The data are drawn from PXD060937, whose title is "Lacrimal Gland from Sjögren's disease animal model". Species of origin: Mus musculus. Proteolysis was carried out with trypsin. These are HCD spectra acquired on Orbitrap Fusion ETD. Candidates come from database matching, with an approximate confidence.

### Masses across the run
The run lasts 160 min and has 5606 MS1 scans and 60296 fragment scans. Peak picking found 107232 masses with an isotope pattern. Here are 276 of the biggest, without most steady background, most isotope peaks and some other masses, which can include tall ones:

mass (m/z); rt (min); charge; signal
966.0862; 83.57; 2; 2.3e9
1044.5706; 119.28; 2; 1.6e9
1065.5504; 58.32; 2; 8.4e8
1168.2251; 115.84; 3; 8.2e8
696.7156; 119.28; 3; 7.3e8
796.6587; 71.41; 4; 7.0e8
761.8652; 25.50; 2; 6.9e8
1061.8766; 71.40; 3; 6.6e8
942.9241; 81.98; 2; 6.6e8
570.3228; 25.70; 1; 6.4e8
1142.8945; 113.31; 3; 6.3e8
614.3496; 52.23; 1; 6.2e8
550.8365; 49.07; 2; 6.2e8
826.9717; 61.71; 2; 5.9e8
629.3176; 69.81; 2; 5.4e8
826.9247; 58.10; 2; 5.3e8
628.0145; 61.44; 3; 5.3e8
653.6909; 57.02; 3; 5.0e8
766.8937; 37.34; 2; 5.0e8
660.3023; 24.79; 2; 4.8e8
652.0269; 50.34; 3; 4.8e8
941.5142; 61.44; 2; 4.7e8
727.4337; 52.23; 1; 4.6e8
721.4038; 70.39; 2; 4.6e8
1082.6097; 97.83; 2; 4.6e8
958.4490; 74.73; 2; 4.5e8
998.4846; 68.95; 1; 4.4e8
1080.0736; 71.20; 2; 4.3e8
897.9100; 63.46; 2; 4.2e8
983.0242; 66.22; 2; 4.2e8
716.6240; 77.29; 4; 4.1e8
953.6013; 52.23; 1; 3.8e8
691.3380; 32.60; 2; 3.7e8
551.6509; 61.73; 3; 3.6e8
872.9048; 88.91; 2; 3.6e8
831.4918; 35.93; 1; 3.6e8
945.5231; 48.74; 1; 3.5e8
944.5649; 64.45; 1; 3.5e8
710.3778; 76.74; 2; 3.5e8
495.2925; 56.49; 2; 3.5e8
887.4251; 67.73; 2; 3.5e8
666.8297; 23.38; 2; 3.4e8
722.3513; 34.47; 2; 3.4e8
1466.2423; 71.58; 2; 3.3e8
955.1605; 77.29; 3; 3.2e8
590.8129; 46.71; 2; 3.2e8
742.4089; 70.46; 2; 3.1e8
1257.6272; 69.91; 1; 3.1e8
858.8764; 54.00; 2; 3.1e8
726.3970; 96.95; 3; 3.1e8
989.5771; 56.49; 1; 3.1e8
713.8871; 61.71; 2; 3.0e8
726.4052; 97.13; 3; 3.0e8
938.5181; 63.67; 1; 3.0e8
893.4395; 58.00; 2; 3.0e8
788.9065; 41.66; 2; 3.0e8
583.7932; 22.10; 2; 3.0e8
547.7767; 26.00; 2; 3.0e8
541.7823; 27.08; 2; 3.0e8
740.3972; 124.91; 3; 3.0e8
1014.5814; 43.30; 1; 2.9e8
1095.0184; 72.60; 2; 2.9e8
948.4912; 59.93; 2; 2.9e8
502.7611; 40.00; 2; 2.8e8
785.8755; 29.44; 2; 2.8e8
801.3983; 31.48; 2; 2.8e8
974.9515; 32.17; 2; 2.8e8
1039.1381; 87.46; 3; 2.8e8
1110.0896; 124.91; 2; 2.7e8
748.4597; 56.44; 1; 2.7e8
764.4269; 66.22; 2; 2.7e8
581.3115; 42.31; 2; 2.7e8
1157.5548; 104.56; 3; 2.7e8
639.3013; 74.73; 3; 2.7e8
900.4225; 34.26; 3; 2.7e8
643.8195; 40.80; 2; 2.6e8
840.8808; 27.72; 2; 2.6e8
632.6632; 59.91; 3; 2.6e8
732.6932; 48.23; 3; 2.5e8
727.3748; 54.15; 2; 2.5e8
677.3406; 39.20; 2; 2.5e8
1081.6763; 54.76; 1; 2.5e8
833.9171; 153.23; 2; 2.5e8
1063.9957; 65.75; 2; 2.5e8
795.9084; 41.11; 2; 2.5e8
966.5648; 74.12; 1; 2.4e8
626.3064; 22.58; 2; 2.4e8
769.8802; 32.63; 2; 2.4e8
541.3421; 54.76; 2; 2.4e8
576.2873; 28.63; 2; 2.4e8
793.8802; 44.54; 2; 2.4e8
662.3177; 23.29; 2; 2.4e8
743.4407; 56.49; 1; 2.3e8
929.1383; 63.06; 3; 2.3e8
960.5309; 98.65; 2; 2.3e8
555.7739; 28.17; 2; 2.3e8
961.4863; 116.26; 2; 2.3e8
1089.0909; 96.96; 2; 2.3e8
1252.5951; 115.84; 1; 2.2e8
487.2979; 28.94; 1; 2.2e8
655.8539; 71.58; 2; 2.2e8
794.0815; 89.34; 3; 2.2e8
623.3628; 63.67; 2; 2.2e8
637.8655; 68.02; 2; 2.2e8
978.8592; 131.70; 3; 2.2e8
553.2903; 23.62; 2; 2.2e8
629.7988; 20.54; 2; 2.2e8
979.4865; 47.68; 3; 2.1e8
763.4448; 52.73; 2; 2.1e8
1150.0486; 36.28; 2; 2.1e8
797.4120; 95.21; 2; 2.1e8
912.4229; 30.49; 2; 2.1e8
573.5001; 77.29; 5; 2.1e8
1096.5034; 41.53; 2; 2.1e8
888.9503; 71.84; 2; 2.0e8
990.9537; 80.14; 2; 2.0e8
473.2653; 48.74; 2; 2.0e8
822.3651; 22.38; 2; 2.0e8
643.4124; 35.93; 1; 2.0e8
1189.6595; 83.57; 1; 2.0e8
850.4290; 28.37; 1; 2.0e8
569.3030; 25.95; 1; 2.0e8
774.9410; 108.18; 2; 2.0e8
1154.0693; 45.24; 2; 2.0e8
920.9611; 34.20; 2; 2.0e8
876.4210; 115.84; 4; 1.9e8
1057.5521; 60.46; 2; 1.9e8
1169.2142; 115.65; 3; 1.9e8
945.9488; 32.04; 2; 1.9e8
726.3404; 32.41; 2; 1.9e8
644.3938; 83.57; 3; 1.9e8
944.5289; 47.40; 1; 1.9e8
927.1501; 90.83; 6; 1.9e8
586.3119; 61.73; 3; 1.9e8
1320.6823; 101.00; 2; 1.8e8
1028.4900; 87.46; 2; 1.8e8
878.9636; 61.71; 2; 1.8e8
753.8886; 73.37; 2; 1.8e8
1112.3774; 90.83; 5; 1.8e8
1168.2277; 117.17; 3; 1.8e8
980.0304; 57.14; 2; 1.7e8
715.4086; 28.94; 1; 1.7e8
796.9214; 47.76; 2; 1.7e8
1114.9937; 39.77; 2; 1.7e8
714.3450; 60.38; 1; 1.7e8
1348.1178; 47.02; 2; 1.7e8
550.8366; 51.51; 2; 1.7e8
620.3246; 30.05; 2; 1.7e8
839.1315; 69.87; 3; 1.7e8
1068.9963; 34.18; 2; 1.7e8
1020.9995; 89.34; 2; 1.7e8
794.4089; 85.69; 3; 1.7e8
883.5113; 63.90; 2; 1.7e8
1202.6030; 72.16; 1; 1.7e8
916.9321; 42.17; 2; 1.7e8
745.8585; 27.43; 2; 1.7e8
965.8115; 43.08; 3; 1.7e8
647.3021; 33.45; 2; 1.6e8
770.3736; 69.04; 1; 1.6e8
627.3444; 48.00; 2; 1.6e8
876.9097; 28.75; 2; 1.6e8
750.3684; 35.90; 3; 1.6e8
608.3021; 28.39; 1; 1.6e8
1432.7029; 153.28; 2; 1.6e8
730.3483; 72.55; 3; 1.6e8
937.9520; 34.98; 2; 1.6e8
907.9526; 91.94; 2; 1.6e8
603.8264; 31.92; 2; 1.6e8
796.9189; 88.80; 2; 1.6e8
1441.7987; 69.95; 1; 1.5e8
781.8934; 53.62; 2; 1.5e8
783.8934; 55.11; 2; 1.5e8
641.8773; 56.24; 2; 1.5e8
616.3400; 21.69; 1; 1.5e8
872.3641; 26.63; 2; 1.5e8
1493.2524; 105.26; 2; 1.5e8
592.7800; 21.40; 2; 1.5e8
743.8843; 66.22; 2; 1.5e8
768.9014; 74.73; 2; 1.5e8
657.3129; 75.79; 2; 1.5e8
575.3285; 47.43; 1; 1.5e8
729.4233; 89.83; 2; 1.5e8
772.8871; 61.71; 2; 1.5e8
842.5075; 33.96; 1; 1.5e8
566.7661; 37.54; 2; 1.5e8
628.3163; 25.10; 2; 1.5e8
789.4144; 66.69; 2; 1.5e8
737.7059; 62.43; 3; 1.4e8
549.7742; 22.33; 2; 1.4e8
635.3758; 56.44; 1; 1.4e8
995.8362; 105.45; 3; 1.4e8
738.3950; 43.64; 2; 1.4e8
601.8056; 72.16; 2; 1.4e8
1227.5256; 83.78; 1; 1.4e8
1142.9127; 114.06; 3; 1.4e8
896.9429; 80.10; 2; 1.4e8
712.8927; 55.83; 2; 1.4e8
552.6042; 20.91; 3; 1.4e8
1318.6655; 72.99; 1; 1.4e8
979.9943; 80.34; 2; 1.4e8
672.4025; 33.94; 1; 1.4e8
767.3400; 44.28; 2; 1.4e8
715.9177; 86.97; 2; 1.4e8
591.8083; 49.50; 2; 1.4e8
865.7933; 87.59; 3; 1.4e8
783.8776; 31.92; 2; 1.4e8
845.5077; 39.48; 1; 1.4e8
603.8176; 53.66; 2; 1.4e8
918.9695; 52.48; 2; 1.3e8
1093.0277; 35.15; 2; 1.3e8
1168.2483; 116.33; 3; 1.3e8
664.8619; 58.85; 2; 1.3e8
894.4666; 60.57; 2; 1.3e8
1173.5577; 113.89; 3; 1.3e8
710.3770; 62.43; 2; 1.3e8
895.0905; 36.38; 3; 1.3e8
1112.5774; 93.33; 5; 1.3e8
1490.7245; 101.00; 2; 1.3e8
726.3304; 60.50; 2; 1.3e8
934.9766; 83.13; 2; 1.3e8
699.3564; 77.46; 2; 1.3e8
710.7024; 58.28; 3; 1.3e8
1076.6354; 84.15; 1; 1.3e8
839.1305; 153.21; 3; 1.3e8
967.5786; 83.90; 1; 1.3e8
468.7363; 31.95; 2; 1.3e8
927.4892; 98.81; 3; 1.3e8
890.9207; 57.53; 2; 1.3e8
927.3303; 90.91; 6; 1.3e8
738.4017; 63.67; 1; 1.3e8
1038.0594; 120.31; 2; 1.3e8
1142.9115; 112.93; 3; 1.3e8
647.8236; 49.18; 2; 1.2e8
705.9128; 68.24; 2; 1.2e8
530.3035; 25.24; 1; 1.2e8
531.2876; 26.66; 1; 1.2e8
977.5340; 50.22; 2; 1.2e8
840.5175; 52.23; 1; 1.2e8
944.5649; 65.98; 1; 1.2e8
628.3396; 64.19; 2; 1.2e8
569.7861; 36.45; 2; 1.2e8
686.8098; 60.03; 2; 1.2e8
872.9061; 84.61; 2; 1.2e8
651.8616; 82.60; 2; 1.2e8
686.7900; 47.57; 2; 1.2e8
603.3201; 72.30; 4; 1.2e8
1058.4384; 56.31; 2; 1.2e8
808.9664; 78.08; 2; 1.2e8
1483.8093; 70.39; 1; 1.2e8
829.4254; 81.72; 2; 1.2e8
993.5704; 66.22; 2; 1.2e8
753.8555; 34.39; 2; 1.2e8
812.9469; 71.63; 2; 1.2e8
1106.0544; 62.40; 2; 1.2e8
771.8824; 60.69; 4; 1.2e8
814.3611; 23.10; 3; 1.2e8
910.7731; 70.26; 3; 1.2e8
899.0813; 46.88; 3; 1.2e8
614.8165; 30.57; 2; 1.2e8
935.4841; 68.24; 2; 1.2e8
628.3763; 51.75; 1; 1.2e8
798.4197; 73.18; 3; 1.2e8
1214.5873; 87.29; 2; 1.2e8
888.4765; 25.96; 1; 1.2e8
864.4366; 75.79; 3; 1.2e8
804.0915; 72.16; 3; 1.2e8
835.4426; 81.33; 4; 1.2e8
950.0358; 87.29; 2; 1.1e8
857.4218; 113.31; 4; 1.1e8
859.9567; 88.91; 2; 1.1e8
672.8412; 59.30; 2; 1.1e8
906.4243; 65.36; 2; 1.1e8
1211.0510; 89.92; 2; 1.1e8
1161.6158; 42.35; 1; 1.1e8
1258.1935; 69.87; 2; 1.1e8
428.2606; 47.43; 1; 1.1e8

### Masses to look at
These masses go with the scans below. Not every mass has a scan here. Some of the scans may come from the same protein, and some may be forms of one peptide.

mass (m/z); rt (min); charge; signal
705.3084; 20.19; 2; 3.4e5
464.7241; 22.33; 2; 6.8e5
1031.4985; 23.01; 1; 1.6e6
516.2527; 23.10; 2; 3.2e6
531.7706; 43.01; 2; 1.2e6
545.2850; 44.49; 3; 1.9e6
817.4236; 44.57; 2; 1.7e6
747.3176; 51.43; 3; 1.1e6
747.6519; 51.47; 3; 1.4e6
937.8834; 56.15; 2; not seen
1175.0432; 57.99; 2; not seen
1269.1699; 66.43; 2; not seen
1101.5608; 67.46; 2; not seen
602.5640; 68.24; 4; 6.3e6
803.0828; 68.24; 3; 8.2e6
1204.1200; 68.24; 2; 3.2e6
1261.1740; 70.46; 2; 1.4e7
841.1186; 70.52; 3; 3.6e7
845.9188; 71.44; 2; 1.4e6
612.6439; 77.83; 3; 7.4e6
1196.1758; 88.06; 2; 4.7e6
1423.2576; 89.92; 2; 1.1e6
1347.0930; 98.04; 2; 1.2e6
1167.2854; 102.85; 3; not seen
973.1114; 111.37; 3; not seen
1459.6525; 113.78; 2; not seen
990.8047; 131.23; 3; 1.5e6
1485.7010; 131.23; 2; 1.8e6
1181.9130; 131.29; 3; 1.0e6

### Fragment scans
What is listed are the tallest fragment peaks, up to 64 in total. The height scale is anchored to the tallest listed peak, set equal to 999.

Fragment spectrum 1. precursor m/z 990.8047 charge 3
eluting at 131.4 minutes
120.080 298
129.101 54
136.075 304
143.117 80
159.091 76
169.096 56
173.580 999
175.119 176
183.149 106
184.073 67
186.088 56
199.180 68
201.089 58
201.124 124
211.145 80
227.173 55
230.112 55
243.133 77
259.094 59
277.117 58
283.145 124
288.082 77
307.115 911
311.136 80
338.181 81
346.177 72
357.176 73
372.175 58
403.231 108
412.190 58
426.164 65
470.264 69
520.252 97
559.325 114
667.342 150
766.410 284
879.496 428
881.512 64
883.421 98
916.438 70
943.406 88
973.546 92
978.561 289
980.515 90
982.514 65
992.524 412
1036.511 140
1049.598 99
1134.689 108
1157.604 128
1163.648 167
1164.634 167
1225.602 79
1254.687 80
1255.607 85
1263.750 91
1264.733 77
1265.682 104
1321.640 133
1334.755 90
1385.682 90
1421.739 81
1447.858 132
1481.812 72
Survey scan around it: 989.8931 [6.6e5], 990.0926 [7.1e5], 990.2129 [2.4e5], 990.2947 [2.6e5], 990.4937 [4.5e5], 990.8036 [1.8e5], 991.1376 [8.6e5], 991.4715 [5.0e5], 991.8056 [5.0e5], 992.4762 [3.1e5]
Identified fragments: 879.50 (y(7)), 136.08 (imm. Y), 978.56 (y(8)), 766.41 (y(6)), 175.12 (y(1)), 1163.65 (y(10)), 667.34 (y(5)), 201.12 (b(2)), 1049.60 (y(9)), 883.42 (b(7)), 338.18 (y(2)), 357.18 (int DQL), 346.18 (b(3)-H2O), 372.18 (int EEL)
Peptide call: ISYYDQLC[+45.9877]TTMAEELNAVIVSIEYR
Match confidence: fairly high, 90%
Source protein: Neutral cholesterol ester hydrolase 1 (Nceh1, Q8BLF1)

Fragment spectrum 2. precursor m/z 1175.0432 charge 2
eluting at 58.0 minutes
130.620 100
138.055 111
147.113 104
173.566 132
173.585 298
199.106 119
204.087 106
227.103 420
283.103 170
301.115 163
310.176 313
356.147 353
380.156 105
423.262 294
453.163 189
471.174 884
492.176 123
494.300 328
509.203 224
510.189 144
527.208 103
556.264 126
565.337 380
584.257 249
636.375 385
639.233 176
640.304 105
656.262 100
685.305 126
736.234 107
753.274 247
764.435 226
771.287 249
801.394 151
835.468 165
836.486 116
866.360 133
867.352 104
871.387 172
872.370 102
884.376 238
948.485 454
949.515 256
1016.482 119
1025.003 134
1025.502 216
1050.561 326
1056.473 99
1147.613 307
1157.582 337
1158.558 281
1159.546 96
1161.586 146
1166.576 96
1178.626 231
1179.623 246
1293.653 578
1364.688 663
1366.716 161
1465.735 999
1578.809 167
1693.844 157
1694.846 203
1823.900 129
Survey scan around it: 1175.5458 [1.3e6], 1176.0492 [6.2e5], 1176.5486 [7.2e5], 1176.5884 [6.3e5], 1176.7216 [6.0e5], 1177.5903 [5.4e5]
Identified fragments: 1465.74 (y(14)), 471.17 (int PEED), 1364.69 (y(13)), 1293.65 (y(12)), 227.10 (int PE), 636.38 (y(6)), 565.34 (y(5)), 356.15 (int PEE), 494.30 (y(4)), 1050.56 (y(10)), 310.18 (y(2)), 423.26 (y(3)), 949.52 (y(9)), 584.26 (int PEEDI), 771.29 (b(7)), 753.27 (b(7)-H2O), 1179.62 (y(11) M+1), 884.38 (b(8)), 1178.63 (y(11)), 764.44 (y(7)), 509.20 (b(5)-H2O), 1025.50 (y(19)++ M+1), 1694.85 (y(16) M+1), 639.23 (b(6)-NH3), 283.10 (b(3)-H2O), 1578.81 (y(15)), 835.47 (y(8)), 301.12 (b(3)), 1693.84 (y(16)), 1161.59 (y(11)-NH3), 510.19 (b(5)-NH3), 1025.00 (y(19)++), 866.36 (b(8)-H2O), 685.31 (int PEEDIT), 1016.48 (y(19)-NH3++), 380.16 (b(4)-H2O), 147.11 (y(1)), 867.35 (b(8)-NH3), 527.21 (b(5)), 656.26 (b(6))
Peptide call: EGNPEEDITADQTNAQAAALYK
Match confidence: high, 99%
Source protein: Macrophage-capping protein (Capg, Q99LB4)

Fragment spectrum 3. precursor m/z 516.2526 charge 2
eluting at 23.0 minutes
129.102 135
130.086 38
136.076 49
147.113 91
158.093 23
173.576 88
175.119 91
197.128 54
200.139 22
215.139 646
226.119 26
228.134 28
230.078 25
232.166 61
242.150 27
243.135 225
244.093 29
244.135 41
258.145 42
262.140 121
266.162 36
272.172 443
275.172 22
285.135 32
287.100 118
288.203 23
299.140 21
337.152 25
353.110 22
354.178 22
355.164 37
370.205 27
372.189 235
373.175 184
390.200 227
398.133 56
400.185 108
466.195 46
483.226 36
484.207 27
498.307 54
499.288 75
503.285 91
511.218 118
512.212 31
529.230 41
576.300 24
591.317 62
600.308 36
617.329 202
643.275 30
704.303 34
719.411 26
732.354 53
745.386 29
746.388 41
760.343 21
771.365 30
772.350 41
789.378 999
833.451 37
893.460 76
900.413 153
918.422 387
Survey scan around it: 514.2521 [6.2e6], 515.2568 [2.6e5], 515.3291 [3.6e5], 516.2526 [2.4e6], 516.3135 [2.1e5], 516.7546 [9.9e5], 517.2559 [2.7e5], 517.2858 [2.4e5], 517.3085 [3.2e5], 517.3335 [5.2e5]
Identified fragments: 789.38 (y(7)), 215.14 (a(2)), 918.42 (y(8)), 372.19 (y(3)-H2O), 390.20 (y(3)), 243.14 (b(2)), 617.33 (y(5)), 373.18 (y(3)-NH3), 900.41 (y(8)-H2O), 129.10 (y(1)-H2O), 262.14 (y(2)), 287.10 (int GDN), 511.22 (b(5)-H2O), 400.19 (int GDNI), 147.11 (y(1)), 503.29 (y(4)), 732.35 (y(6)), 529.23 (b(5)), 772.35 (y(7)-NH3), 130.09 (y(1)-NH3), 600.31 (y(5)-NH3), 771.37 (y(7)-H2O), 244.09 (int QD), 228.13 (int NI), 242.15 (int IQ), 230.08 (int DN), 200.14 (int NI-CO)
Peptide call: LEGDNIQDK
Match confidence: high, 99%
Source protein: Staphylococcal nuclease domain-containing protein 1 (Snd1, Q78PY7)

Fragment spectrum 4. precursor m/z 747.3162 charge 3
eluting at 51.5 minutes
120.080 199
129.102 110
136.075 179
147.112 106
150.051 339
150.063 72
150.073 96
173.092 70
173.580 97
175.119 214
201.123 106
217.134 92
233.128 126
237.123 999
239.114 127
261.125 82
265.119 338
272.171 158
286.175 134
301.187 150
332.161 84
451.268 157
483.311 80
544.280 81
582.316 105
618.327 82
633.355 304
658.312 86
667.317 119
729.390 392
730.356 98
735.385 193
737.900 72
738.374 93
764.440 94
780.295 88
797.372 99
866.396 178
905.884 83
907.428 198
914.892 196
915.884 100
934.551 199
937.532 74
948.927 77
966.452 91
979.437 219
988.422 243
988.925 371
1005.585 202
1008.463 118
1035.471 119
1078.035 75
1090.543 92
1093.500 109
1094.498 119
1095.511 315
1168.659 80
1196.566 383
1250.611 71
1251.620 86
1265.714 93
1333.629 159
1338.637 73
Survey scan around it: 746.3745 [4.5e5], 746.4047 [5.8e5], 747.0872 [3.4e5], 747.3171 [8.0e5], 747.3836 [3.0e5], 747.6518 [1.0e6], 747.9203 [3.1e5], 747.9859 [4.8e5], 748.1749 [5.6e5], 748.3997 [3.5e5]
Identified fragments: 237.12 (a(2)), 1196.57 (y(12)), 988.93 (y(19)++ M+1), 265.12 (b(2)), 1095.51 (y(11)), 988.42 (y(19)++), 175.12 (y(1)), 120.08 (imm. F), 907.43 (y(9)), 914.89 (y(18)++), 735.39 (y(7)), 136.08 (imm. Y), 1333.63 (y(13)), 667.32 (y(13)++), 1008.46 (y(10)), 658.31 (y(13)-H2O++), 905.88 (y(18)-H2O++)
Peptide call: TYFSC[+45.9877]TSAHTSTGDGTAMVTR
Match confidence: fairly high, 90%
Source protein: Succinate dehydrogenase [ubiquinone] flavoprotein subunit, mitochondrial (Sdha, Q8K2B3)

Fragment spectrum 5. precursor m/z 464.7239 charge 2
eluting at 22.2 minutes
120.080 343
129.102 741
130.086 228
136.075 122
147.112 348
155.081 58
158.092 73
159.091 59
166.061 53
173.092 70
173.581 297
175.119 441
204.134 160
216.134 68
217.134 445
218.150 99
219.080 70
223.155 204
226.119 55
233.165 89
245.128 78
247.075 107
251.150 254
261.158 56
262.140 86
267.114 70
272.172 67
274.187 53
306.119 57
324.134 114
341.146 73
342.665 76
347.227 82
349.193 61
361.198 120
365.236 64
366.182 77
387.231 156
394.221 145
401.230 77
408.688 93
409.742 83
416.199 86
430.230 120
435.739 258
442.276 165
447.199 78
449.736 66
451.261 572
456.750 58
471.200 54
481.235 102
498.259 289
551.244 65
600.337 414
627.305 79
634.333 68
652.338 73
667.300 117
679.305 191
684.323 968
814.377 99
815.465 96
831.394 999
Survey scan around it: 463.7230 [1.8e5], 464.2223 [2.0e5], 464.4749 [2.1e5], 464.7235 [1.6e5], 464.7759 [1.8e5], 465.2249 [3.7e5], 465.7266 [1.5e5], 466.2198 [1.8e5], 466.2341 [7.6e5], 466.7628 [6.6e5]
Identified fragments: 831.39 (y(6)), 684.32 (y(5)), 217.13 (a(2)), 175.12 (y(1)), 120.08 (imm. F), 498.26 (y(3)), 361.20 (y(2)), 667.30 (y(5)-NH3), 324.13 (int GEH), 481.24 (y(3)-NH3), 814.38 (y(6)-NH3), 416.20 (y(6)++), 627.31 (y(4)), 245.13 (b(2)), 342.67 (y(5)++), 158.09 (y(1)-NH3), 159.09 (imm. W), 306.12 (int GEH-H2O), 471.20 (int FGEH)
Peptide call: PFGEHWR
Match confidence: high, 99%
Source protein: Succinate dehydrogenase [ubiquinone] flavoprotein subunit, mitochondrial (Sdha, Q8K2B3)

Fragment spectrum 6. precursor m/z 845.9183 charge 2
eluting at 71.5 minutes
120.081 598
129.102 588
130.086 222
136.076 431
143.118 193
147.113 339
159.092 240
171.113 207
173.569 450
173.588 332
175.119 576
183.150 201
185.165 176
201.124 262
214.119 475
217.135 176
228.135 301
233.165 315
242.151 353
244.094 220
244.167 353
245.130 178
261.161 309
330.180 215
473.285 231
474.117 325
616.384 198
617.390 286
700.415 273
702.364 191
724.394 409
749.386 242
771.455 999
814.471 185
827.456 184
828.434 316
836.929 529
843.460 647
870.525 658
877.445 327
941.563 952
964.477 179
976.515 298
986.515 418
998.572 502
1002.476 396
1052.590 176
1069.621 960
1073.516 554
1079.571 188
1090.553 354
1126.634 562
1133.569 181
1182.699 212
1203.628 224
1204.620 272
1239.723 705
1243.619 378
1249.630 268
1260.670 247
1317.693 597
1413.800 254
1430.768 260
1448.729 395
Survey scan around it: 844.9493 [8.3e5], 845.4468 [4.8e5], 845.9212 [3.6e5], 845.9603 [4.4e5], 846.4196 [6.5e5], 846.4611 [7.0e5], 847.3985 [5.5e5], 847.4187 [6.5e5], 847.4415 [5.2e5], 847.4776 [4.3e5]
Identified fragments: 771.46 (y(8)), 1069.62 (y(11)), 941.56 (y(10)), 1239.72 (y(13)), 870.53 (y(9)), 175.12 (y(1)), 836.93 (parent-H2O++), 242.15 (int AVA), 228.14 (int GGI), 700.42 (y(7)), 1413.80 (y(15)), 473.29 (y(5)), 1182.70 (y(12)), 1052.59 (y(11)-NH3)
Peptide call: QC[+45.9877]SSGLQAVANIAGGIR
Match confidence: high, 99%
Source protein: 3-ketoacyl-CoA thiolase A, peroxisomal (Acaa1a, Q921H8) (or a close relative)

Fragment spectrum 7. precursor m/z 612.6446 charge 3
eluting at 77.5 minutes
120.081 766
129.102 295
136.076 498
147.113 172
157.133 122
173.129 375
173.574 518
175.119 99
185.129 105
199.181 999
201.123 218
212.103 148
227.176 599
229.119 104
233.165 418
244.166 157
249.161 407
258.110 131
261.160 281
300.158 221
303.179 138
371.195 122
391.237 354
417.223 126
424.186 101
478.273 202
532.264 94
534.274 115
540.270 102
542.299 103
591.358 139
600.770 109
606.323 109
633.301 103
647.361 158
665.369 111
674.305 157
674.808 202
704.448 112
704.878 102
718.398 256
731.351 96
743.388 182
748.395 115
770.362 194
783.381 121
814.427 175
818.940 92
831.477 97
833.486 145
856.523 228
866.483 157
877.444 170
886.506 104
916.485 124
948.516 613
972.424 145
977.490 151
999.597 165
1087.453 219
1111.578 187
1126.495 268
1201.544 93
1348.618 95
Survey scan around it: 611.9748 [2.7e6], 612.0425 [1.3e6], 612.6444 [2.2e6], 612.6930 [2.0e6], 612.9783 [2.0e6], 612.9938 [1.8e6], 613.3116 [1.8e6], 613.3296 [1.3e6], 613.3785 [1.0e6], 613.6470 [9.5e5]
Identified fragments: 199.18 (a(2)), 120.08 (imm. F), 227.18 (b(2)), 136.08 (imm. Y), 129.10 (y(1)-H2O), 1126.50 (y(9)), 300.16 (int LAD), 743.39 (y(6)), 814.43 (y(7)), 147.11 (y(1)), 244.17 (y(2)), 977.49 (y(8)), 258.11 (int ADA), 371.20 (int LADA), 606.32 (y(5))
Peptide call: LILADALC[+45.9877]YAHTFNPK
Match confidence: high, 98%
Source protein: Cytosol aminopeptidase (Lap3, Q9CPY7)

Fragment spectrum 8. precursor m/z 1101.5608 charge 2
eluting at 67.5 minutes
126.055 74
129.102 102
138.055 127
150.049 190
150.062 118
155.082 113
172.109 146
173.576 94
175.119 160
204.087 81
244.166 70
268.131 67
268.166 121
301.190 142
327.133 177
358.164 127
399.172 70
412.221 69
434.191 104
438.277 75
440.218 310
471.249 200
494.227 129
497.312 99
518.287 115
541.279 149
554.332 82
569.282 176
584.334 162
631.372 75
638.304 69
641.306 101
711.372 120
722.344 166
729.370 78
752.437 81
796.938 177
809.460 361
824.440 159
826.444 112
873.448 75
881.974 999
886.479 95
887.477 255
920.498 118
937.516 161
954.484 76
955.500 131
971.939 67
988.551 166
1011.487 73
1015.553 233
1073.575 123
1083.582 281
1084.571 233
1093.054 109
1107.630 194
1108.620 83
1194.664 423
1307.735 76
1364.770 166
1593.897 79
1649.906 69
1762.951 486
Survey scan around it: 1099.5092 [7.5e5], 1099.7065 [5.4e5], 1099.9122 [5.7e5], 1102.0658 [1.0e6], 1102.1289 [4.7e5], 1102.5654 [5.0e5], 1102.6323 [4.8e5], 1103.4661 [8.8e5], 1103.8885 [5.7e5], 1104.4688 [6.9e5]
Identified fragments: 881.97 (y(19)++), 1762.95 (y(19)), 1194.66 (y(13)), 809.46 (y(9)), 440.22 (b(5)), 1015.55 (y(22)++), 1107.63 (y(12)), 327.13 (b(4)), 569.28 (int PGPM[+15.9949]GL), 1364.77 (y(15)), 937.52 (y(10)), 824.44 (y(18)-H2O++), 301.19 (y(3)), 268.17 (int PGL), 920.50 (y(10)-NH3), 155.08 (int PG), 1093.05 (parent-NH3++), 129.10 (y(1)-H2O), 497.31 (y(5)), 554.33 (y(6)), 752.44 (y(8)), 1307.74 (y(14)), 873.45 (y(19)-NH3++), 244.17 (y(2)), 399.17 (int PGPM[+15.9949]), 412.22 (a(5))
Peptide call: GDPGLPGPM[+15.9949]GLSGLQGPTGPVGPK
Match confidence: medium, 75%
Other contenders: GDPGLP[+15.9949]GPMGLSGLQGPTGPVGPK (very low, 20%)
These differ only in where the modification sits.
Source protein: Pulmonary surfactant-associated protein D (Sftpd, P50404)

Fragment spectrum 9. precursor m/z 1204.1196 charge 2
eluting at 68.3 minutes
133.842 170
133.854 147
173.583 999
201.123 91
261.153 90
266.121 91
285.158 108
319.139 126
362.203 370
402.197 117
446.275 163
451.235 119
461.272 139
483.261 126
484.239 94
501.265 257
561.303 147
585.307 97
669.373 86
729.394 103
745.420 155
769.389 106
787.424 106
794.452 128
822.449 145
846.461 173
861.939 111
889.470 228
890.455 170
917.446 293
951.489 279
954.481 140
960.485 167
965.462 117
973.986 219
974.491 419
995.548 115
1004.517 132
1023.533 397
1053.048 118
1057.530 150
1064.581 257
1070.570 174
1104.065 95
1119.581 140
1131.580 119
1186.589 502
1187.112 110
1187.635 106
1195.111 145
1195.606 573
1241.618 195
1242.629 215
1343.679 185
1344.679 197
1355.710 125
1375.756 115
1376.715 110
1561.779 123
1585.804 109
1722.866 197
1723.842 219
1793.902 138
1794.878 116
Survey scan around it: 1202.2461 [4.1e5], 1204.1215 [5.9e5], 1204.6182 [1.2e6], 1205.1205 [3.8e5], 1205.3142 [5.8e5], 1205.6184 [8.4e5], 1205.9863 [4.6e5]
Identified fragments: 1195.61 (parent-NH3++), 974.49 (b(18)++ M+1), 1023.53 (b(19)++), 362.20 (y(3)), 917.45 (b(17)++), 951.49 (b(9)), 501.27 (b(5)), 1064.58 (b(10)), 973.99 (b(18)++), 1722.87 (y(15)), 1344.68 (y(12) M+1), 1343.68 (y(12)), 846.46 (y(8)), 745.42 (y(7)), 1195.11 (parent-H2O++), 822.45 (b(8)), 1119.58 (y(10)), 461.27 (y(4)), 1793.90 (y(16)), 794.45 (a(8)), 483.26 (b(5)-H2O), 1561.78 (b(14)), 965.46 (b(18)-NH3++), 402.20 (b(4)), 861.94 (y(15)++), 1585.80 (y(14)), 285.16 (int GNL), 1104.07 (y(20)++), 484.24 (b(5)-NH3), 201.12 (b(2)), 261.15 (y(2))
Peptide call: SLSNVIAHEISHSWTGNLVTNK
Match confidence: high, 99%
Source protein: Leukotriene A-4 hydrolase (Lta4h, P24527)

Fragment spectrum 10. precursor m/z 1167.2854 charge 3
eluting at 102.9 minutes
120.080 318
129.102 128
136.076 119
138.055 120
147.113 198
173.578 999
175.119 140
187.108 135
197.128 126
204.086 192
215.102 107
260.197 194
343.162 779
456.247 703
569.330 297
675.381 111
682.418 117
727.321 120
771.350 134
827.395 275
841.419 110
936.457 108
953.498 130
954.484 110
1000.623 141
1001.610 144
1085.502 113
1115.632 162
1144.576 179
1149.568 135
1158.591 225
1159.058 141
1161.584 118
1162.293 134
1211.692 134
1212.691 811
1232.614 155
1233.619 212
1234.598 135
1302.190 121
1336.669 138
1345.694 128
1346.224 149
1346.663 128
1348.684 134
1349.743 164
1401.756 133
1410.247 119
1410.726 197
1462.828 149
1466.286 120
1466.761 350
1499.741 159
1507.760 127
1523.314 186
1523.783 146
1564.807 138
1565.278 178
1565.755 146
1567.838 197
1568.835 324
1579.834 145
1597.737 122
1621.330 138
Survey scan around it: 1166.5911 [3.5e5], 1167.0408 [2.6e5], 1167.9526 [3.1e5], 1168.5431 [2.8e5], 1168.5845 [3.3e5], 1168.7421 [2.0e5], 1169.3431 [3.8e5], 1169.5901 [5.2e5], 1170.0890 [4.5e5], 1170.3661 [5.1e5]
Identified fragments: 1212.69 (y(11)), 343.16 (b(3)), 456.25 (b(4)), 569.33 (b(5)), 827.40 (b(14)++), 147.11 (y(1)), 260.20 (y(2)), 1144.58 (b(20)++), 1349.74 (y(12)), 1115.63 (y(10)), 1462.83 (y(13)), 1000.62 (y(9)), 1336.67 (y(24)-NH3++), 187.11 (a(2)), 129.10 (y(1)-H2O), 1507.76 (b(27)++), 1466.29 (y(26)++), 1161.58 (parent-NH3+++), 682.42 (b(6)), 675.38 (y(12)++), 215.10 (b(2))
Peptide call: DVQIILESC[+45.9877]HNQNLLGTILHPN[+0.9840]GNITELLLK
Match confidence: fairly high, 85%
Source protein: Staphylococcal nuclease domain-containing protein 1 (Snd1, Q78PY7)

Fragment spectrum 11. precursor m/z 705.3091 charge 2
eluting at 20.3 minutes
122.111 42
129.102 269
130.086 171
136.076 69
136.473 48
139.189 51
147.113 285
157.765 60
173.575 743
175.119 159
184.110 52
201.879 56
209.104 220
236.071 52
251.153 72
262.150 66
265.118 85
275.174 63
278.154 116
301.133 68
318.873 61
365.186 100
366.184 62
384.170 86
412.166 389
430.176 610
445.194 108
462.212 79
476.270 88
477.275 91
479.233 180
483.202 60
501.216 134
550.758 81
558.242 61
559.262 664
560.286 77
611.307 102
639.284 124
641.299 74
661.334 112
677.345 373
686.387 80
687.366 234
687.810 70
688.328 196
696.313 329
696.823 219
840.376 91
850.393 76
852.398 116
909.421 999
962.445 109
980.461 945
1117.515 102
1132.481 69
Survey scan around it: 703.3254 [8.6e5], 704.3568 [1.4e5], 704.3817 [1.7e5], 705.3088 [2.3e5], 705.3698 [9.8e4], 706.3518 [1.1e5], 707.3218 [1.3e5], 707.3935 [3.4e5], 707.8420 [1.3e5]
Identified fragments: 909.42 (y(9)), 980.46 (y(10)), 559.26 (y(11)++), 430.18 (b(3)), 412.17 (b(3)-H2O), 696.31 (parent-H2O++), 147.11 (y(1)), 129.10 (y(1)-H2O), 209.10 (int HA), 479.23 (y(4)), 130.09 (y(1)-NH3), 501.22 (b(4)), 852.40 (y(8)), 278.15 (y(2)), 962.45 (y(10)-H2O), 1117.52 (y(11)), 365.19 (y(3)), 265.12 (a(2)), 550.76 (y(11)-NH3++), 462.21 (y(4)-NH3), 1132.48 (b(11)), 136.08 (imm. Y), 301.13 (int YH), 558.24 (b(5)), 483.20 (b(4)-H2O)
Peptide call: EYHAGGSTQNSMK
Match confidence: high, 99%
Source protein: Adenosine kinase (Adk, P55264)

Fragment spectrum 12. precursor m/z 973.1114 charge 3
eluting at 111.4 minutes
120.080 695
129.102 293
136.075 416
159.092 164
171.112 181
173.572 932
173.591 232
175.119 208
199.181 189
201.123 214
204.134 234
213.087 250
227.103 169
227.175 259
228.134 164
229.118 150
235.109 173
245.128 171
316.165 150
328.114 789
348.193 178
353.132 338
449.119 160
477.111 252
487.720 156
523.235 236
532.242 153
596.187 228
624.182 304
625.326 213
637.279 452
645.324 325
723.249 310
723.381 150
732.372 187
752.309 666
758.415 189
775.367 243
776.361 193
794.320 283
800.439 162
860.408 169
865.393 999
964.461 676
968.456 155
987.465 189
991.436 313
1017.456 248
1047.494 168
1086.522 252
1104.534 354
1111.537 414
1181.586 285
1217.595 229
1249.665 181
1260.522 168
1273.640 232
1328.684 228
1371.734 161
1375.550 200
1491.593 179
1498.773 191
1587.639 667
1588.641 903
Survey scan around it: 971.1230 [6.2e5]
Identified fragments: 865.39 (y(8)), 1588.64 (y(14) M+1), 328.11 (int PDD), 120.08 (imm. F), 964.46 (y(9)), 1587.64 (y(14)), 752.31 (y(7)), 637.28 (y(6)), 1111.54 (y(10)), 1104.53 (b(11)), 353.13 (y(3)), 645.32 (int PFASEL), 991.44 (b(10)), 723.25 (int PDDC[+45.9877]FV), 624.18 (int PDDC[+45.9877]F), 129.10 (y(1)-H2O), 794.32 (y(14)++), 227.18 (int LL), 477.11 (int PDDC[+45.9877]), 1086.52 (b(11)-H2O), 213.09 (int PD), 775.37 (b(8)), 523.24 (y(5)), 204.13 (y(2)), 1217.60 (b(12)), 201.12 (int LD-CO), 1375.55 (y(12)), 199.18 (int LL-CO), 171.11 (b(2)), 245.13 (int PF), 1260.52 (y(11)), 532.24 (int PFASE), 316.17 (int PFA), 229.12 (int LD)
Peptide call: VADSSPFASELLIPDDC[+45.9877]FVLDNGLC[+45.9877]GK
Match confidence: high, 99%
Source protein: Macrophage-capping protein (Capg, Q99LB4)

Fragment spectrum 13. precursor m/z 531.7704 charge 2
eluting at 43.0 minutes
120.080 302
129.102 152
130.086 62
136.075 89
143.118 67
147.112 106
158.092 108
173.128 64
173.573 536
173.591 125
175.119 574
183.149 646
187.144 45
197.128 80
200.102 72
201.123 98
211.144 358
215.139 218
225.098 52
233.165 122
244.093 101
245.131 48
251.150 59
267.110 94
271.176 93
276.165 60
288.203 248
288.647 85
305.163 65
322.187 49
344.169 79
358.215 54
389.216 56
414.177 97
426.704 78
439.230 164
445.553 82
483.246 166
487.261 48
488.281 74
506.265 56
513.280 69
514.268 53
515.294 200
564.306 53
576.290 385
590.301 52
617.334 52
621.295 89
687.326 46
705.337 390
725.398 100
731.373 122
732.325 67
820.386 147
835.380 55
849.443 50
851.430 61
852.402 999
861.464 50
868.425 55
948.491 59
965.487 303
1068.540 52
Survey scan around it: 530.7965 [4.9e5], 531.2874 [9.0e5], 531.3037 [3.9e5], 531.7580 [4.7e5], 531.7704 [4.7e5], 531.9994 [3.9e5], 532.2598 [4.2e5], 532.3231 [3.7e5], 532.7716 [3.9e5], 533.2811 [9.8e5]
Identified fragments: 852.40 (y(6)), 183.15 (a(2)), 175.12 (y(1)), 705.34 (y(5)), 576.29 (y(4)), 211.14 (b(2)), 965.49 (y(7)), 120.08 (imm. F), 483.25 (y(7)++), 439.23 (y(3)), 158.09 (y(1)-NH3), 414.18 (int FEH), 267.11 (int EH), 136.08 (imm. Y), 288.65 (y(4)++), 344.17 (y(5)-H2O++), 426.70 (y(6)++), 276.17 (y(2)), 835.38 (y(6)-NH3), 358.22 (b(3)), 487.26 (b(4)), 687.33 (y(5)-H2O)
Peptide call: PLFEHYTR
Match confidence: high, 99%
Source protein: Cytosol aminopeptidase (Lap3, Q9CPY7)

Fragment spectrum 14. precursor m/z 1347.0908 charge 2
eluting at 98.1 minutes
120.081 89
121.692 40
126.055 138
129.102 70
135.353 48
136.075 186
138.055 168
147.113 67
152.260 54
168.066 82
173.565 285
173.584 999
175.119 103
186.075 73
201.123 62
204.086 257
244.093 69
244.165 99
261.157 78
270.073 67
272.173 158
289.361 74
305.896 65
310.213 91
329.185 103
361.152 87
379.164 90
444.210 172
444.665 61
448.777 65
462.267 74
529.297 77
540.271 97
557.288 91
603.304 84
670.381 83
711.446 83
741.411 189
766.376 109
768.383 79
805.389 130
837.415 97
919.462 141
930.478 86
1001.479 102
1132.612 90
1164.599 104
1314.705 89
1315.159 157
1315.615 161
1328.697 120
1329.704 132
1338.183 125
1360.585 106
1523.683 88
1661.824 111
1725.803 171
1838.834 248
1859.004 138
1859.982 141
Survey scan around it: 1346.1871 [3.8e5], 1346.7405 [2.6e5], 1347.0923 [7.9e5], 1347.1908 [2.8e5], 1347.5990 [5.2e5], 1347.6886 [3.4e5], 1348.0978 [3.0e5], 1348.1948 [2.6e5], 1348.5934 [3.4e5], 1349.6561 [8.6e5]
Identified fragments: 136.08 (imm. Y), 766.38 (y(6)), 1360.59 (y(12)), 837.42 (y(7)), 379.16 (b(3)), 361.15 (b(3)-H2O), 261.16 (y(2)), 129.10 (y(1)-H2O), 147.11 (y(1))
Peptide call: YTNLSYIGEGAYGMVC[+45.9877]SAYDNLNK picked at isotope +1
Match confidence: fairly high, 90%
Source protein: Mitogen-activated protein kinase 1 (Mapk1, P63085)

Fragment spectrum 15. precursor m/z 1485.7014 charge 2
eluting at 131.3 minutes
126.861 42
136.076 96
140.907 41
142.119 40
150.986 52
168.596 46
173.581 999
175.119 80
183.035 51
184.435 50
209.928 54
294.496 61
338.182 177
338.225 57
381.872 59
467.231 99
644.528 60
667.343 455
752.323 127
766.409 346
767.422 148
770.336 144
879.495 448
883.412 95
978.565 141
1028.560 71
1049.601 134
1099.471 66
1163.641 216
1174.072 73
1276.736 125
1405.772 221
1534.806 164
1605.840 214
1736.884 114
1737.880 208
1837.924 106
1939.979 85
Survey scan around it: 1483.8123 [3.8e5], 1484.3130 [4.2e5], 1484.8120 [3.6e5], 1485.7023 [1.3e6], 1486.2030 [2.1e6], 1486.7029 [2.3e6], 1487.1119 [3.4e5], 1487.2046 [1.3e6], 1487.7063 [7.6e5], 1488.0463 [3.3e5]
The same neutral mass as scan 1, in a different charge state and at about the same time. Shared peaks include that scan's y(1), y(2), y(5), y(6), y(7), y(8), y(9) and y(10).
Identified fragments: 667.34 (y(5)), 879.50 (y(7)), 766.41 (y(6)), 1405.77 (y(12)), 1163.64 (y(10)), 1605.84 (y(14)), 1737.88 (y(15) M+1), 338.18 (y(2)), 1534.81 (y(13)), 770.34 (b(6)), 978.57 (y(8)), 1049.60 (y(9)), 752.32 (b(6)-H2O), 1276.74 (y(11)), 1736.88 (y(15)), 1837.92 (y(16)), 467.23 (y(3)), 136.08 (imm. Y), 883.41 (b(7)), 175.12 (y(1))
Peptide call: ISYYDQLC[+45.9877]TTMAEELNAVIVSIEYR
Match confidence: high, 99%
Source protein: Neutral cholesterol ester hydrolase 1 (Nceh1, Q8BLF1)

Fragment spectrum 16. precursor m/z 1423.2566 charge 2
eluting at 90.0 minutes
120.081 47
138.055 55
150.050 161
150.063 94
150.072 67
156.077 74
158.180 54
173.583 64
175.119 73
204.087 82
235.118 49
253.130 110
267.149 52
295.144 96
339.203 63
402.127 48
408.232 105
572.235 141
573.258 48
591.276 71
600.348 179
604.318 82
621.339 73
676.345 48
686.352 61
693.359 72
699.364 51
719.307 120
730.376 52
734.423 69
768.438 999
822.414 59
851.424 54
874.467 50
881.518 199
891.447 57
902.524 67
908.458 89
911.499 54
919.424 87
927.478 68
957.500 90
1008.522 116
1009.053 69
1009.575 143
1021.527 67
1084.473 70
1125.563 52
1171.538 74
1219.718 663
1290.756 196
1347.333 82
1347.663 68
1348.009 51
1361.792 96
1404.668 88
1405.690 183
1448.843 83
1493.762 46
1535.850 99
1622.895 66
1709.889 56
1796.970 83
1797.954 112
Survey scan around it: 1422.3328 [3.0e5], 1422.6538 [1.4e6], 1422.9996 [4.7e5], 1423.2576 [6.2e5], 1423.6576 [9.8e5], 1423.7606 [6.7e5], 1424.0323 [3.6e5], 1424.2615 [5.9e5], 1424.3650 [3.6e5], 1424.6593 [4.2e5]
Identified fragments: 768.44 (y(8)), 1219.72 (y(12)), 881.52 (y(9)), 1290.76 (y(13)), 600.35 (y(6)), 1009.58 (y(10)), 408.23 (b(3)), 1535.85 (y(16)), 295.14 (b(2)), 1361.79 (y(14)), 1796.97 (y(19)), 1448.84 (y(15)), 604.32 (b(5)-NH3), 175.12 (y(1)), 621.34 (b(5)), 734.42 (b(6)), 1622.90 (y(17)), 339.20 (int PIQ), 267.15 (a(2)), 120.08 (imm. F)
Peptide call: FFIVNIDSLSSSSSAAPIQIPAPASVAR
Match confidence: high, 99%
Source protein: Dipeptidyl peptidase 4 (Dpp4, P28843)

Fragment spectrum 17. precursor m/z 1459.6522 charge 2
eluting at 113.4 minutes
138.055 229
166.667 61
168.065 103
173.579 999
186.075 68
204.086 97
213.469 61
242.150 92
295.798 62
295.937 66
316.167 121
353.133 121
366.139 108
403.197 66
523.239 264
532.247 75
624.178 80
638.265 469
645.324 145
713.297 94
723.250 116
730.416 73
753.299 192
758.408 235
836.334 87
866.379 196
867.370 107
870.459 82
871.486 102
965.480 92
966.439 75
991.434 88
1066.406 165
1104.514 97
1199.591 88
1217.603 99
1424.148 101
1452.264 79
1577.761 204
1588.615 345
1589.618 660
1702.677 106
Against scan 12, this peptide measures about 0.98 Da heavier. Recurring here: that scan's b(10), b(11), b(12), y(3) and y(5). Shifted by that mass: that scan's y(6) to 638.27, y(7) to 753.30, y(8) to 866.38, y(14) to 1588.62.
Identified fragments: 1589.62 (y(14) M+1), 638.27 (y(6)), 1588.62 (y(14)), 523.24 (y(5)), 866.38 (y(8)), 753.30 (y(7)), 645.32 (int PFASEL), 316.17 (int PFA), 353.13 (y(3)), 723.25 (int PDDC[+45.9877]FV), 1217.60 (b(12)), 1104.51 (b(11)), 1199.59 (b(12)-H2O), 991.43 (b(10)), 624.18 (int PDDC[+45.9877]F), 403.20 (int SPFA)
Peptide call: VADSSPFASELLIPDDC[+45.9877]FVLDN[+0.9840]GLC[+45.9877]GK
Match confidence: fairly high, 90%
Source protein: Macrophage-capping protein (Capg, Q99LB4)

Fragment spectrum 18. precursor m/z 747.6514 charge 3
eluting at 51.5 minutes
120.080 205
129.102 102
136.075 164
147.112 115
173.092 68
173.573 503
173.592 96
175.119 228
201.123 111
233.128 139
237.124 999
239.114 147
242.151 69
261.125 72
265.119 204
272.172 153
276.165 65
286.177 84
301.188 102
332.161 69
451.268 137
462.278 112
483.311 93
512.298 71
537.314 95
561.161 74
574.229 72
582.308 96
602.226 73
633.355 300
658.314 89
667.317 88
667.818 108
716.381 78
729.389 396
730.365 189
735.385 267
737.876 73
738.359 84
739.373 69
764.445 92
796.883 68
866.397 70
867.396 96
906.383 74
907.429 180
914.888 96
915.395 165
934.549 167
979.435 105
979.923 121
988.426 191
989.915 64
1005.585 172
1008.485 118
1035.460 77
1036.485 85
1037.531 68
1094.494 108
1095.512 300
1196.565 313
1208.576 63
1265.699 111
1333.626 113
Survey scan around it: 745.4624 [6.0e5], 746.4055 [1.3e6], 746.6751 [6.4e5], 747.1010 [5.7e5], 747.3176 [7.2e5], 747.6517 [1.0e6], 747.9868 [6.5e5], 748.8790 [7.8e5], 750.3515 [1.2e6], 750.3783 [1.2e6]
Identified fragments: 237.12 (a(2)), 1196.57 (y(12)), 1095.51 (y(11)), 735.39 (y(7)), 175.12 (y(1)), 120.08 (imm. F), 265.12 (b(2)), 988.43 (y(19)++), 907.43 (y(9)), 915.40 (y(18)++ M+1), 136.08 (imm. Y), 239.11 (int HT), 979.92 (y(19)-NH3++), 1008.49 (y(10)), 1333.63 (y(13)), 201.12 (int VT), 667.82 (y(13)++ M+1), 914.89 (y(18)++), 658.31 (y(13)-H2O++), 667.32 (y(13)++), 906.38 (y(18)-NH3++), 796.88 (y(16)++), 173.09 (int TA), 276.17 (y(2))
Peptide call: TYFSC[+45.9877]TSAHTSTGDGTAMVTR picked at isotope +1
Match confidence: high, 99%
Source protein: Succinate dehydrogenase [ubiquinone] flavoprotein subunit, mitochondrial (Sdha, Q8K2B3)

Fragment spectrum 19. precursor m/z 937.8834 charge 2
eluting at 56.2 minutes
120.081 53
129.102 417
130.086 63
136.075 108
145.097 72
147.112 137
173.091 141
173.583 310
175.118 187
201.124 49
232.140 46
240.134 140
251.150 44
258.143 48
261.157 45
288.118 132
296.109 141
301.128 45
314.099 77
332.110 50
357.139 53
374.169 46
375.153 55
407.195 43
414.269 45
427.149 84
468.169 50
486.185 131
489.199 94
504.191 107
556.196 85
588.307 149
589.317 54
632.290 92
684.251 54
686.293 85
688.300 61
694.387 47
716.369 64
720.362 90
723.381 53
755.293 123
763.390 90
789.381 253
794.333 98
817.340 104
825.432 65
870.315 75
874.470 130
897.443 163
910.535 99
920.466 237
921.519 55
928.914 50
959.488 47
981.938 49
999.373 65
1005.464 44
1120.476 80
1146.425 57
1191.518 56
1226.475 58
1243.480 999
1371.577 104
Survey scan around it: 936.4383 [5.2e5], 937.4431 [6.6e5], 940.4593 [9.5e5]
Identified fragments: 1243.48 (y(10)), 129.10 (y(1)-H2O), 296.11 (y(2)), 173.09 (b(2)), 240.13 (int EK-H2O), 147.11 (y(1)), 288.12 (b(3)), 486.19 (b(5)-H2O), 755.29 (y(6)), 504.19 (b(5)), 1371.58 (y(11)), 794.33 (y(13)++), 489.20 (int PFED), 632.29 (b(6)), 556.20 (y(4)), 686.29 (y(11)++), 427.15 (y(3)), 1120.48 (b(10)), 314.10 (int DSE-H2O), 870.32 (y(7)), 145.10 (a(2)), 999.37 (y(8)), 130.09 (y(1)-NH3), 1226.48 (y(10)-NH3), 1146.43 (y(9)), 1191.52 (b(11)), 375.15 (b(4)), 684.25 (y(5)), 120.08 (imm. F), 357.14 (b(4)-H2O), 332.11 (int DSE), 258.14 (int EK), 374.17 (int PFE), 1005.46 (b(9))
Peptide call: TADSEKPFEDAQEMC[+45.9877]K
Match confidence: high, 99%
Source protein: Pulmonary surfactant-associated protein D (Sftpd, P50404)

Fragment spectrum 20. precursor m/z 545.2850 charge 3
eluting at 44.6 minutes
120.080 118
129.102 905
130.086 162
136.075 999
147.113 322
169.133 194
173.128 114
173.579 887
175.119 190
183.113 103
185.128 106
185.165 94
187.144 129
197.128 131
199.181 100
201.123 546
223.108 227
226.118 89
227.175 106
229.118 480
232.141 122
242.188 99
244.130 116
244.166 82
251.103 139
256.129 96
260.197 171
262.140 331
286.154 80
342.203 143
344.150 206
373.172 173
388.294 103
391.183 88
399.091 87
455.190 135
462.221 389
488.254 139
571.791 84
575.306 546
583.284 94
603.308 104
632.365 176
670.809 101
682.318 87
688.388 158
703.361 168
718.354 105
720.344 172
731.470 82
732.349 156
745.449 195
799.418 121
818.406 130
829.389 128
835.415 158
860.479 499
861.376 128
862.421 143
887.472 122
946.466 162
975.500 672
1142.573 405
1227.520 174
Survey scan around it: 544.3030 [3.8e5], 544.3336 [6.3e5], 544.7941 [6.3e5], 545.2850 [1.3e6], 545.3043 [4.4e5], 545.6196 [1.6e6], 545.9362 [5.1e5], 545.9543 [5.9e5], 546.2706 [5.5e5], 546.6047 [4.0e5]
Identified fragments: 136.08 (imm. Y), 129.10 (y(1)-H2O), 575.31 (y(5)), 1142.57 (y(10)), 462.22 (y(4)), 262.14 (y(2)), 147.11 (y(1)), 223.11 (a(2)), 373.17 (y(3)-H2O), 130.09 (y(1)-NH3), 946.47 (b(8)), 688.39 (y(6)), 251.10 (b(2)), 455.19 (int PNDQ), 818.41 (b(7)), 799.42 (y(7)-NH3), 244.13 (y(2)-H2O), 391.18 (y(3)), 571.79 (y(10)++)
Peptide call: YSLKPNDQILAEDK
Match confidence: high, 99%
Source protein: Adenosine kinase (Adk, P55264)

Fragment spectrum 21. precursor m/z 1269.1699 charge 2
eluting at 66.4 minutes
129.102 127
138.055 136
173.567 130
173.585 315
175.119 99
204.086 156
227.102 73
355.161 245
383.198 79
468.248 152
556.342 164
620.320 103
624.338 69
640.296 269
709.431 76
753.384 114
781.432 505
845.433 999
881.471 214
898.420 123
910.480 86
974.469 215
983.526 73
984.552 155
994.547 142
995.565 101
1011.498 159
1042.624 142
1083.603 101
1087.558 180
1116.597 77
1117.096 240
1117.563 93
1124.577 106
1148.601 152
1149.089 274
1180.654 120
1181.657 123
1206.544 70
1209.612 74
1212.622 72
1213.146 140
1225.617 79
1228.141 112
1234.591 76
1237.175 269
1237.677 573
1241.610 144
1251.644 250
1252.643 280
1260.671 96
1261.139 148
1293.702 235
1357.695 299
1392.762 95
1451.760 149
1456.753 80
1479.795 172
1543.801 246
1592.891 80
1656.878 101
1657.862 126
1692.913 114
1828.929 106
Identified fragments: 845.43 (y(9)), 1237.68 (b(12)), 781.43 (y(9)-CH4SO), 1357.70 (y(14)), 640.30 (int PEQLGD), 1237.18 (parent-CH4SO++), 1543.80 (y(16)), 355.16 (int PEQ), 974.47 (y(10)), 881.47 (b(8)), 1087.56 (y(11)), 1479.80 (y(16)-CH4SO), 468.25 (int PEQL), 1148.60 (y(23)++), 994.55 (b(9)), 1181.66 (b(11) M+1), 1180.65 (b(11)), 1692.91 (b(16)), 1828.93 (y(19)), 620.32 (y(6)), 1656.88 (y(17)), 175.12 (y(1)), 1260.67 (parent-NH3++), 1392.76 (y(15)-CH4SO), 910.48 (y(10)-CH4SO), 1456.75 (y(15)), 709.43 (b(6)), 1212.62 (y(24)++)
Peptide call: LKPEQLGDISVGNVLEPGAGAVM[+15.9949]AR
Match confidence: high, 99%
Source protein: 3-ketoacyl-CoA thiolase A, peroxisomal (Acaa1a, Q921H8)

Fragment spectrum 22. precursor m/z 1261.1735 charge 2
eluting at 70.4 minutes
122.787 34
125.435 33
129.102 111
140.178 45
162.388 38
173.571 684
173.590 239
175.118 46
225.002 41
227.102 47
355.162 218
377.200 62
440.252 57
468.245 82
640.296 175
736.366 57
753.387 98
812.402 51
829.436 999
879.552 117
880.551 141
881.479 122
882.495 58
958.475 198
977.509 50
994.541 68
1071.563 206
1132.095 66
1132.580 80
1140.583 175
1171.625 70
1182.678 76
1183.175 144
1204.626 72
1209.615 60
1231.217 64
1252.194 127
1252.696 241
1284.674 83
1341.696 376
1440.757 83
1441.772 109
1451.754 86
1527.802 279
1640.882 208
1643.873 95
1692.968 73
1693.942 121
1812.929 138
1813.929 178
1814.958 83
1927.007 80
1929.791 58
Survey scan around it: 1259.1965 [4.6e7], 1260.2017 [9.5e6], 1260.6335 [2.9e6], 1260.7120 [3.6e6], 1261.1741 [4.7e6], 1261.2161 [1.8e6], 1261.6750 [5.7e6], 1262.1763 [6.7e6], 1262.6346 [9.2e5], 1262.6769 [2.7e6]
Compared with scan 21, this peptide measures about 15.99 Da lighter. Recurring here: that scan's b(8), b(9) and y(1). Shifted by that mass: scan 21's y(9) to 829.44, y(10) to 958.48, y(11) to 1071.56, y(14) to 1341.70, y(15) to 1440.76.
Identified fragments: 829.44 (y(9)), 1341.70 (y(14)), 1527.80 (y(16)), 1252.70 (parent-H2O++ M+1), 355.16 (int PEQ), 1640.88 (y(17)), 1071.56 (y(11)), 958.48 (y(10)), 1813.93 (y(19) M+1), 1140.58 (y(23)++), 640.30 (int PEQLGD), 1812.93 (y(19)), 1252.19 (parent-H2O++), 881.48 (b(8)), 1441.77 (y(15) M+1), 1440.76 (y(15)), 1284.67 (y(13)), 468.25 (int PEQL), 1204.63 (y(24)++), 994.54 (b(9)), 1132.10 (y(23)-NH3++), 377.20 (y(3)), 812.40 (y(9)-NH3), 227.10 (int PE), 175.12 (y(1))
Peptide call: LKPEQLGDISVGNVLEPGAGAVMAR
Match confidence: high, 99%
Source protein: 3-ketoacyl-CoA thiolase A, peroxisomal (Acaa1a, Q921H8)

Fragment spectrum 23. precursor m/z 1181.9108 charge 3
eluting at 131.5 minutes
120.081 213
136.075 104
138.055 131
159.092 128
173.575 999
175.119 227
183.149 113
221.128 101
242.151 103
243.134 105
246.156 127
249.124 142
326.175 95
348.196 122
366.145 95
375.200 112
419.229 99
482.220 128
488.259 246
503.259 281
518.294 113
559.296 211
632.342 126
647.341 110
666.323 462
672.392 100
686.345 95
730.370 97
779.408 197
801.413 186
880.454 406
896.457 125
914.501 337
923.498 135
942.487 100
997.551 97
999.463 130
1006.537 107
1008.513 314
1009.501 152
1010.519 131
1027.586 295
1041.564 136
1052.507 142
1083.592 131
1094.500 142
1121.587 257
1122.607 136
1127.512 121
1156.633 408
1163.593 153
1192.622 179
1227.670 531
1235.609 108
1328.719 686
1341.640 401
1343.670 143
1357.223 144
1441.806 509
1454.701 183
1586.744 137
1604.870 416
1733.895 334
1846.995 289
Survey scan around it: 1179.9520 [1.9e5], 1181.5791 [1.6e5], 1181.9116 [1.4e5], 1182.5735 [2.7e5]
Identified fragments: 666.32 (y(6)), 880.45 (y(8)), 1341.64 (y(12)), 1008.51 (y(9)), 503.26 (y(5)), 1121.59 (y(10)), 175.12 (y(1)), 779.41 (y(7)), 1454.70 (y(13)), 1192.62 (y(11)), 999.46 (b(9)-NH3), 159.09 (imm. W), 246.16 (y(2)), 1127.51 (b(10)-H2O), 375.20 (y(3)), 136.08 (imm. Y)
Peptide call: GMVWNTDLVETLELQNLMLC[+45.9877]ALQTIYGAEAR picked at isotope +2
Match confidence: medium, 80%
Source protein: Succinate dehydrogenase [ubiquinone] flavoprotein subunit, mitochondrial (Sdha, Q8K2B3), if the peptide is right

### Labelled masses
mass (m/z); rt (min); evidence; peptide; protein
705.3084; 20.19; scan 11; EYHAGGSTQNSMK; Adk
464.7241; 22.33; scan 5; PFGEHWR; Sdha
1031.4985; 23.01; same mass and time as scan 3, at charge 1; LEGDNIQDK; Snd1
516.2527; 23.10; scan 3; LEGDNIQDK; Snd1
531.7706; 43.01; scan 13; PLFEHYTR; Lap3
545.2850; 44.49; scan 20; YSLKPNDQILAEDK; Adk
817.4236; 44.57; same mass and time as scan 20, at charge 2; YSLKPNDQILAEDK; Adk
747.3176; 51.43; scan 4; TYFSC[+45.9877]TSAHTSTGDGTAMVTR; Sdha
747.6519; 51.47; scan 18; TYFSC[+45.9877]TSAHTSTGDGTAMVTR picked at isotope +1; Sdha
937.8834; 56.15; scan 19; TADSEKPFEDAQEMC[+45.9877]K; Sftpd
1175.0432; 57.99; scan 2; EGNPEEDITADQTNAQAAALYK; Capg
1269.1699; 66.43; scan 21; LKPEQLGDISVGNVLEPGAGAVM[+15.9949]AR; Acaa1a
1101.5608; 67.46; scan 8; GDPGLPGPM[+15.9949]GLSGLQGPTGPVGPK (site uncertain); Sftpd
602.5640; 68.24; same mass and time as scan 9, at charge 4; SLSNVIAHEISHSWTGNLVTNK; Lta4h
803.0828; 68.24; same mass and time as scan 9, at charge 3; SLSNVIAHEISHSWTGNLVTNK; Lta4h
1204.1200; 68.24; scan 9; SLSNVIAHEISHSWTGNLVTNK; Lta4h
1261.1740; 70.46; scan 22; LKPEQLGDISVGNVLEPGAGAVMAR; Acaa1a
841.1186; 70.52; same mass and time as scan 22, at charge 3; LKPEQLGDISVGNVLEPGAGAVMAR; Acaa1a
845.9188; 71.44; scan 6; QC[+45.9877]SSGLQAVANIAGGIR; Acaa1a (or a close relative)
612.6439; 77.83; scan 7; LILADALC[+45.9877]YAHTFNPK; Lap3
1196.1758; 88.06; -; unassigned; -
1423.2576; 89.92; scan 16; FFIVNIDSLSSSSSAAPIQIPAPASVAR; Dpp4
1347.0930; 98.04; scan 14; YTNLSYIGEGAYGMVC[+45.9877]SAYDNLNK picked at isotope +1; Mapk1
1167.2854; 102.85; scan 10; DVQIILESC[+45.9877]HNQNLLGTILHPN[+0.9840]GNITELLLK; Snd1
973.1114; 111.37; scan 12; VADSSPFASELLIPDDC[+45.9877]FVLDNGLC[+45.9877]GK; Capg
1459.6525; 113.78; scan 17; VADSSPFASELLIPDDC[+45.9877]FVLDN[+0.9840]GLC[+45.9877]GK; Capg
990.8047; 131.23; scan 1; ISYYDQLC[+45.9877]TTMAEELNAVIVSIEYR; Nceh1
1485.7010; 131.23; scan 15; ISYYDQLC[+45.9877]TTMAEELNAVIVSIEYR; Nceh1
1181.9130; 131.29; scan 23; GMVWNTDLVETLELQNLMLC[+45.9877]ALQTIYGAEAR picked at isotope +2 (uncertain); Sdha, if the peptide is right

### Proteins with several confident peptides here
- Scans 2, 12 and 17: 2 peptides of Macrophage-capping protein (Capg, Q99LB4). These scans cover residues 233-254 and 267-293 of its 349 residues.
- Scans 3 and 10: 2 peptides of Staphylococcal nuclease domain-containing protein 1 (Snd1, Q78PY7). These scans cover residues 260-290 and 378-386 of its 910 residues.
- Scans 4, 5 and 18: 2 peptides of Succinate dehydrogenase [ubiquinone] flavoprotein subunit, mitochondrial (Sdha, Q8K2B3). These scans cover residues 262-282 and 617-623 of its 664 residues. Scan 23 may belong here too.
- Scans 6, 21 and 22: 2 peptides of 3-ketoacyl-CoA thiolase A, peroxisomal (Acaa1a, Q921H8). These scans cover residues 78-102 and 122-138 of its 424 residues. 1 of the peptides could also come from a close relative.
- Scans 7 and 13: 2 peptides of Cytosol aminopeptidase (Lap3, Q9CPY7). These scans cover residues 369-384 and 433-440 of its 519 residues.
- Scans 8 and 19: 2 peptides of Pulmonary surfactant-associated protein D (Sftpd, P50404). These scans cover residues 63-86 and 266-281 of its 374 residues.
- Scans 11 and 20: 2 peptides of Adenosine kinase (Adk, P55264). These scans cover residues 47-60 and 75-87 of its 361 residues.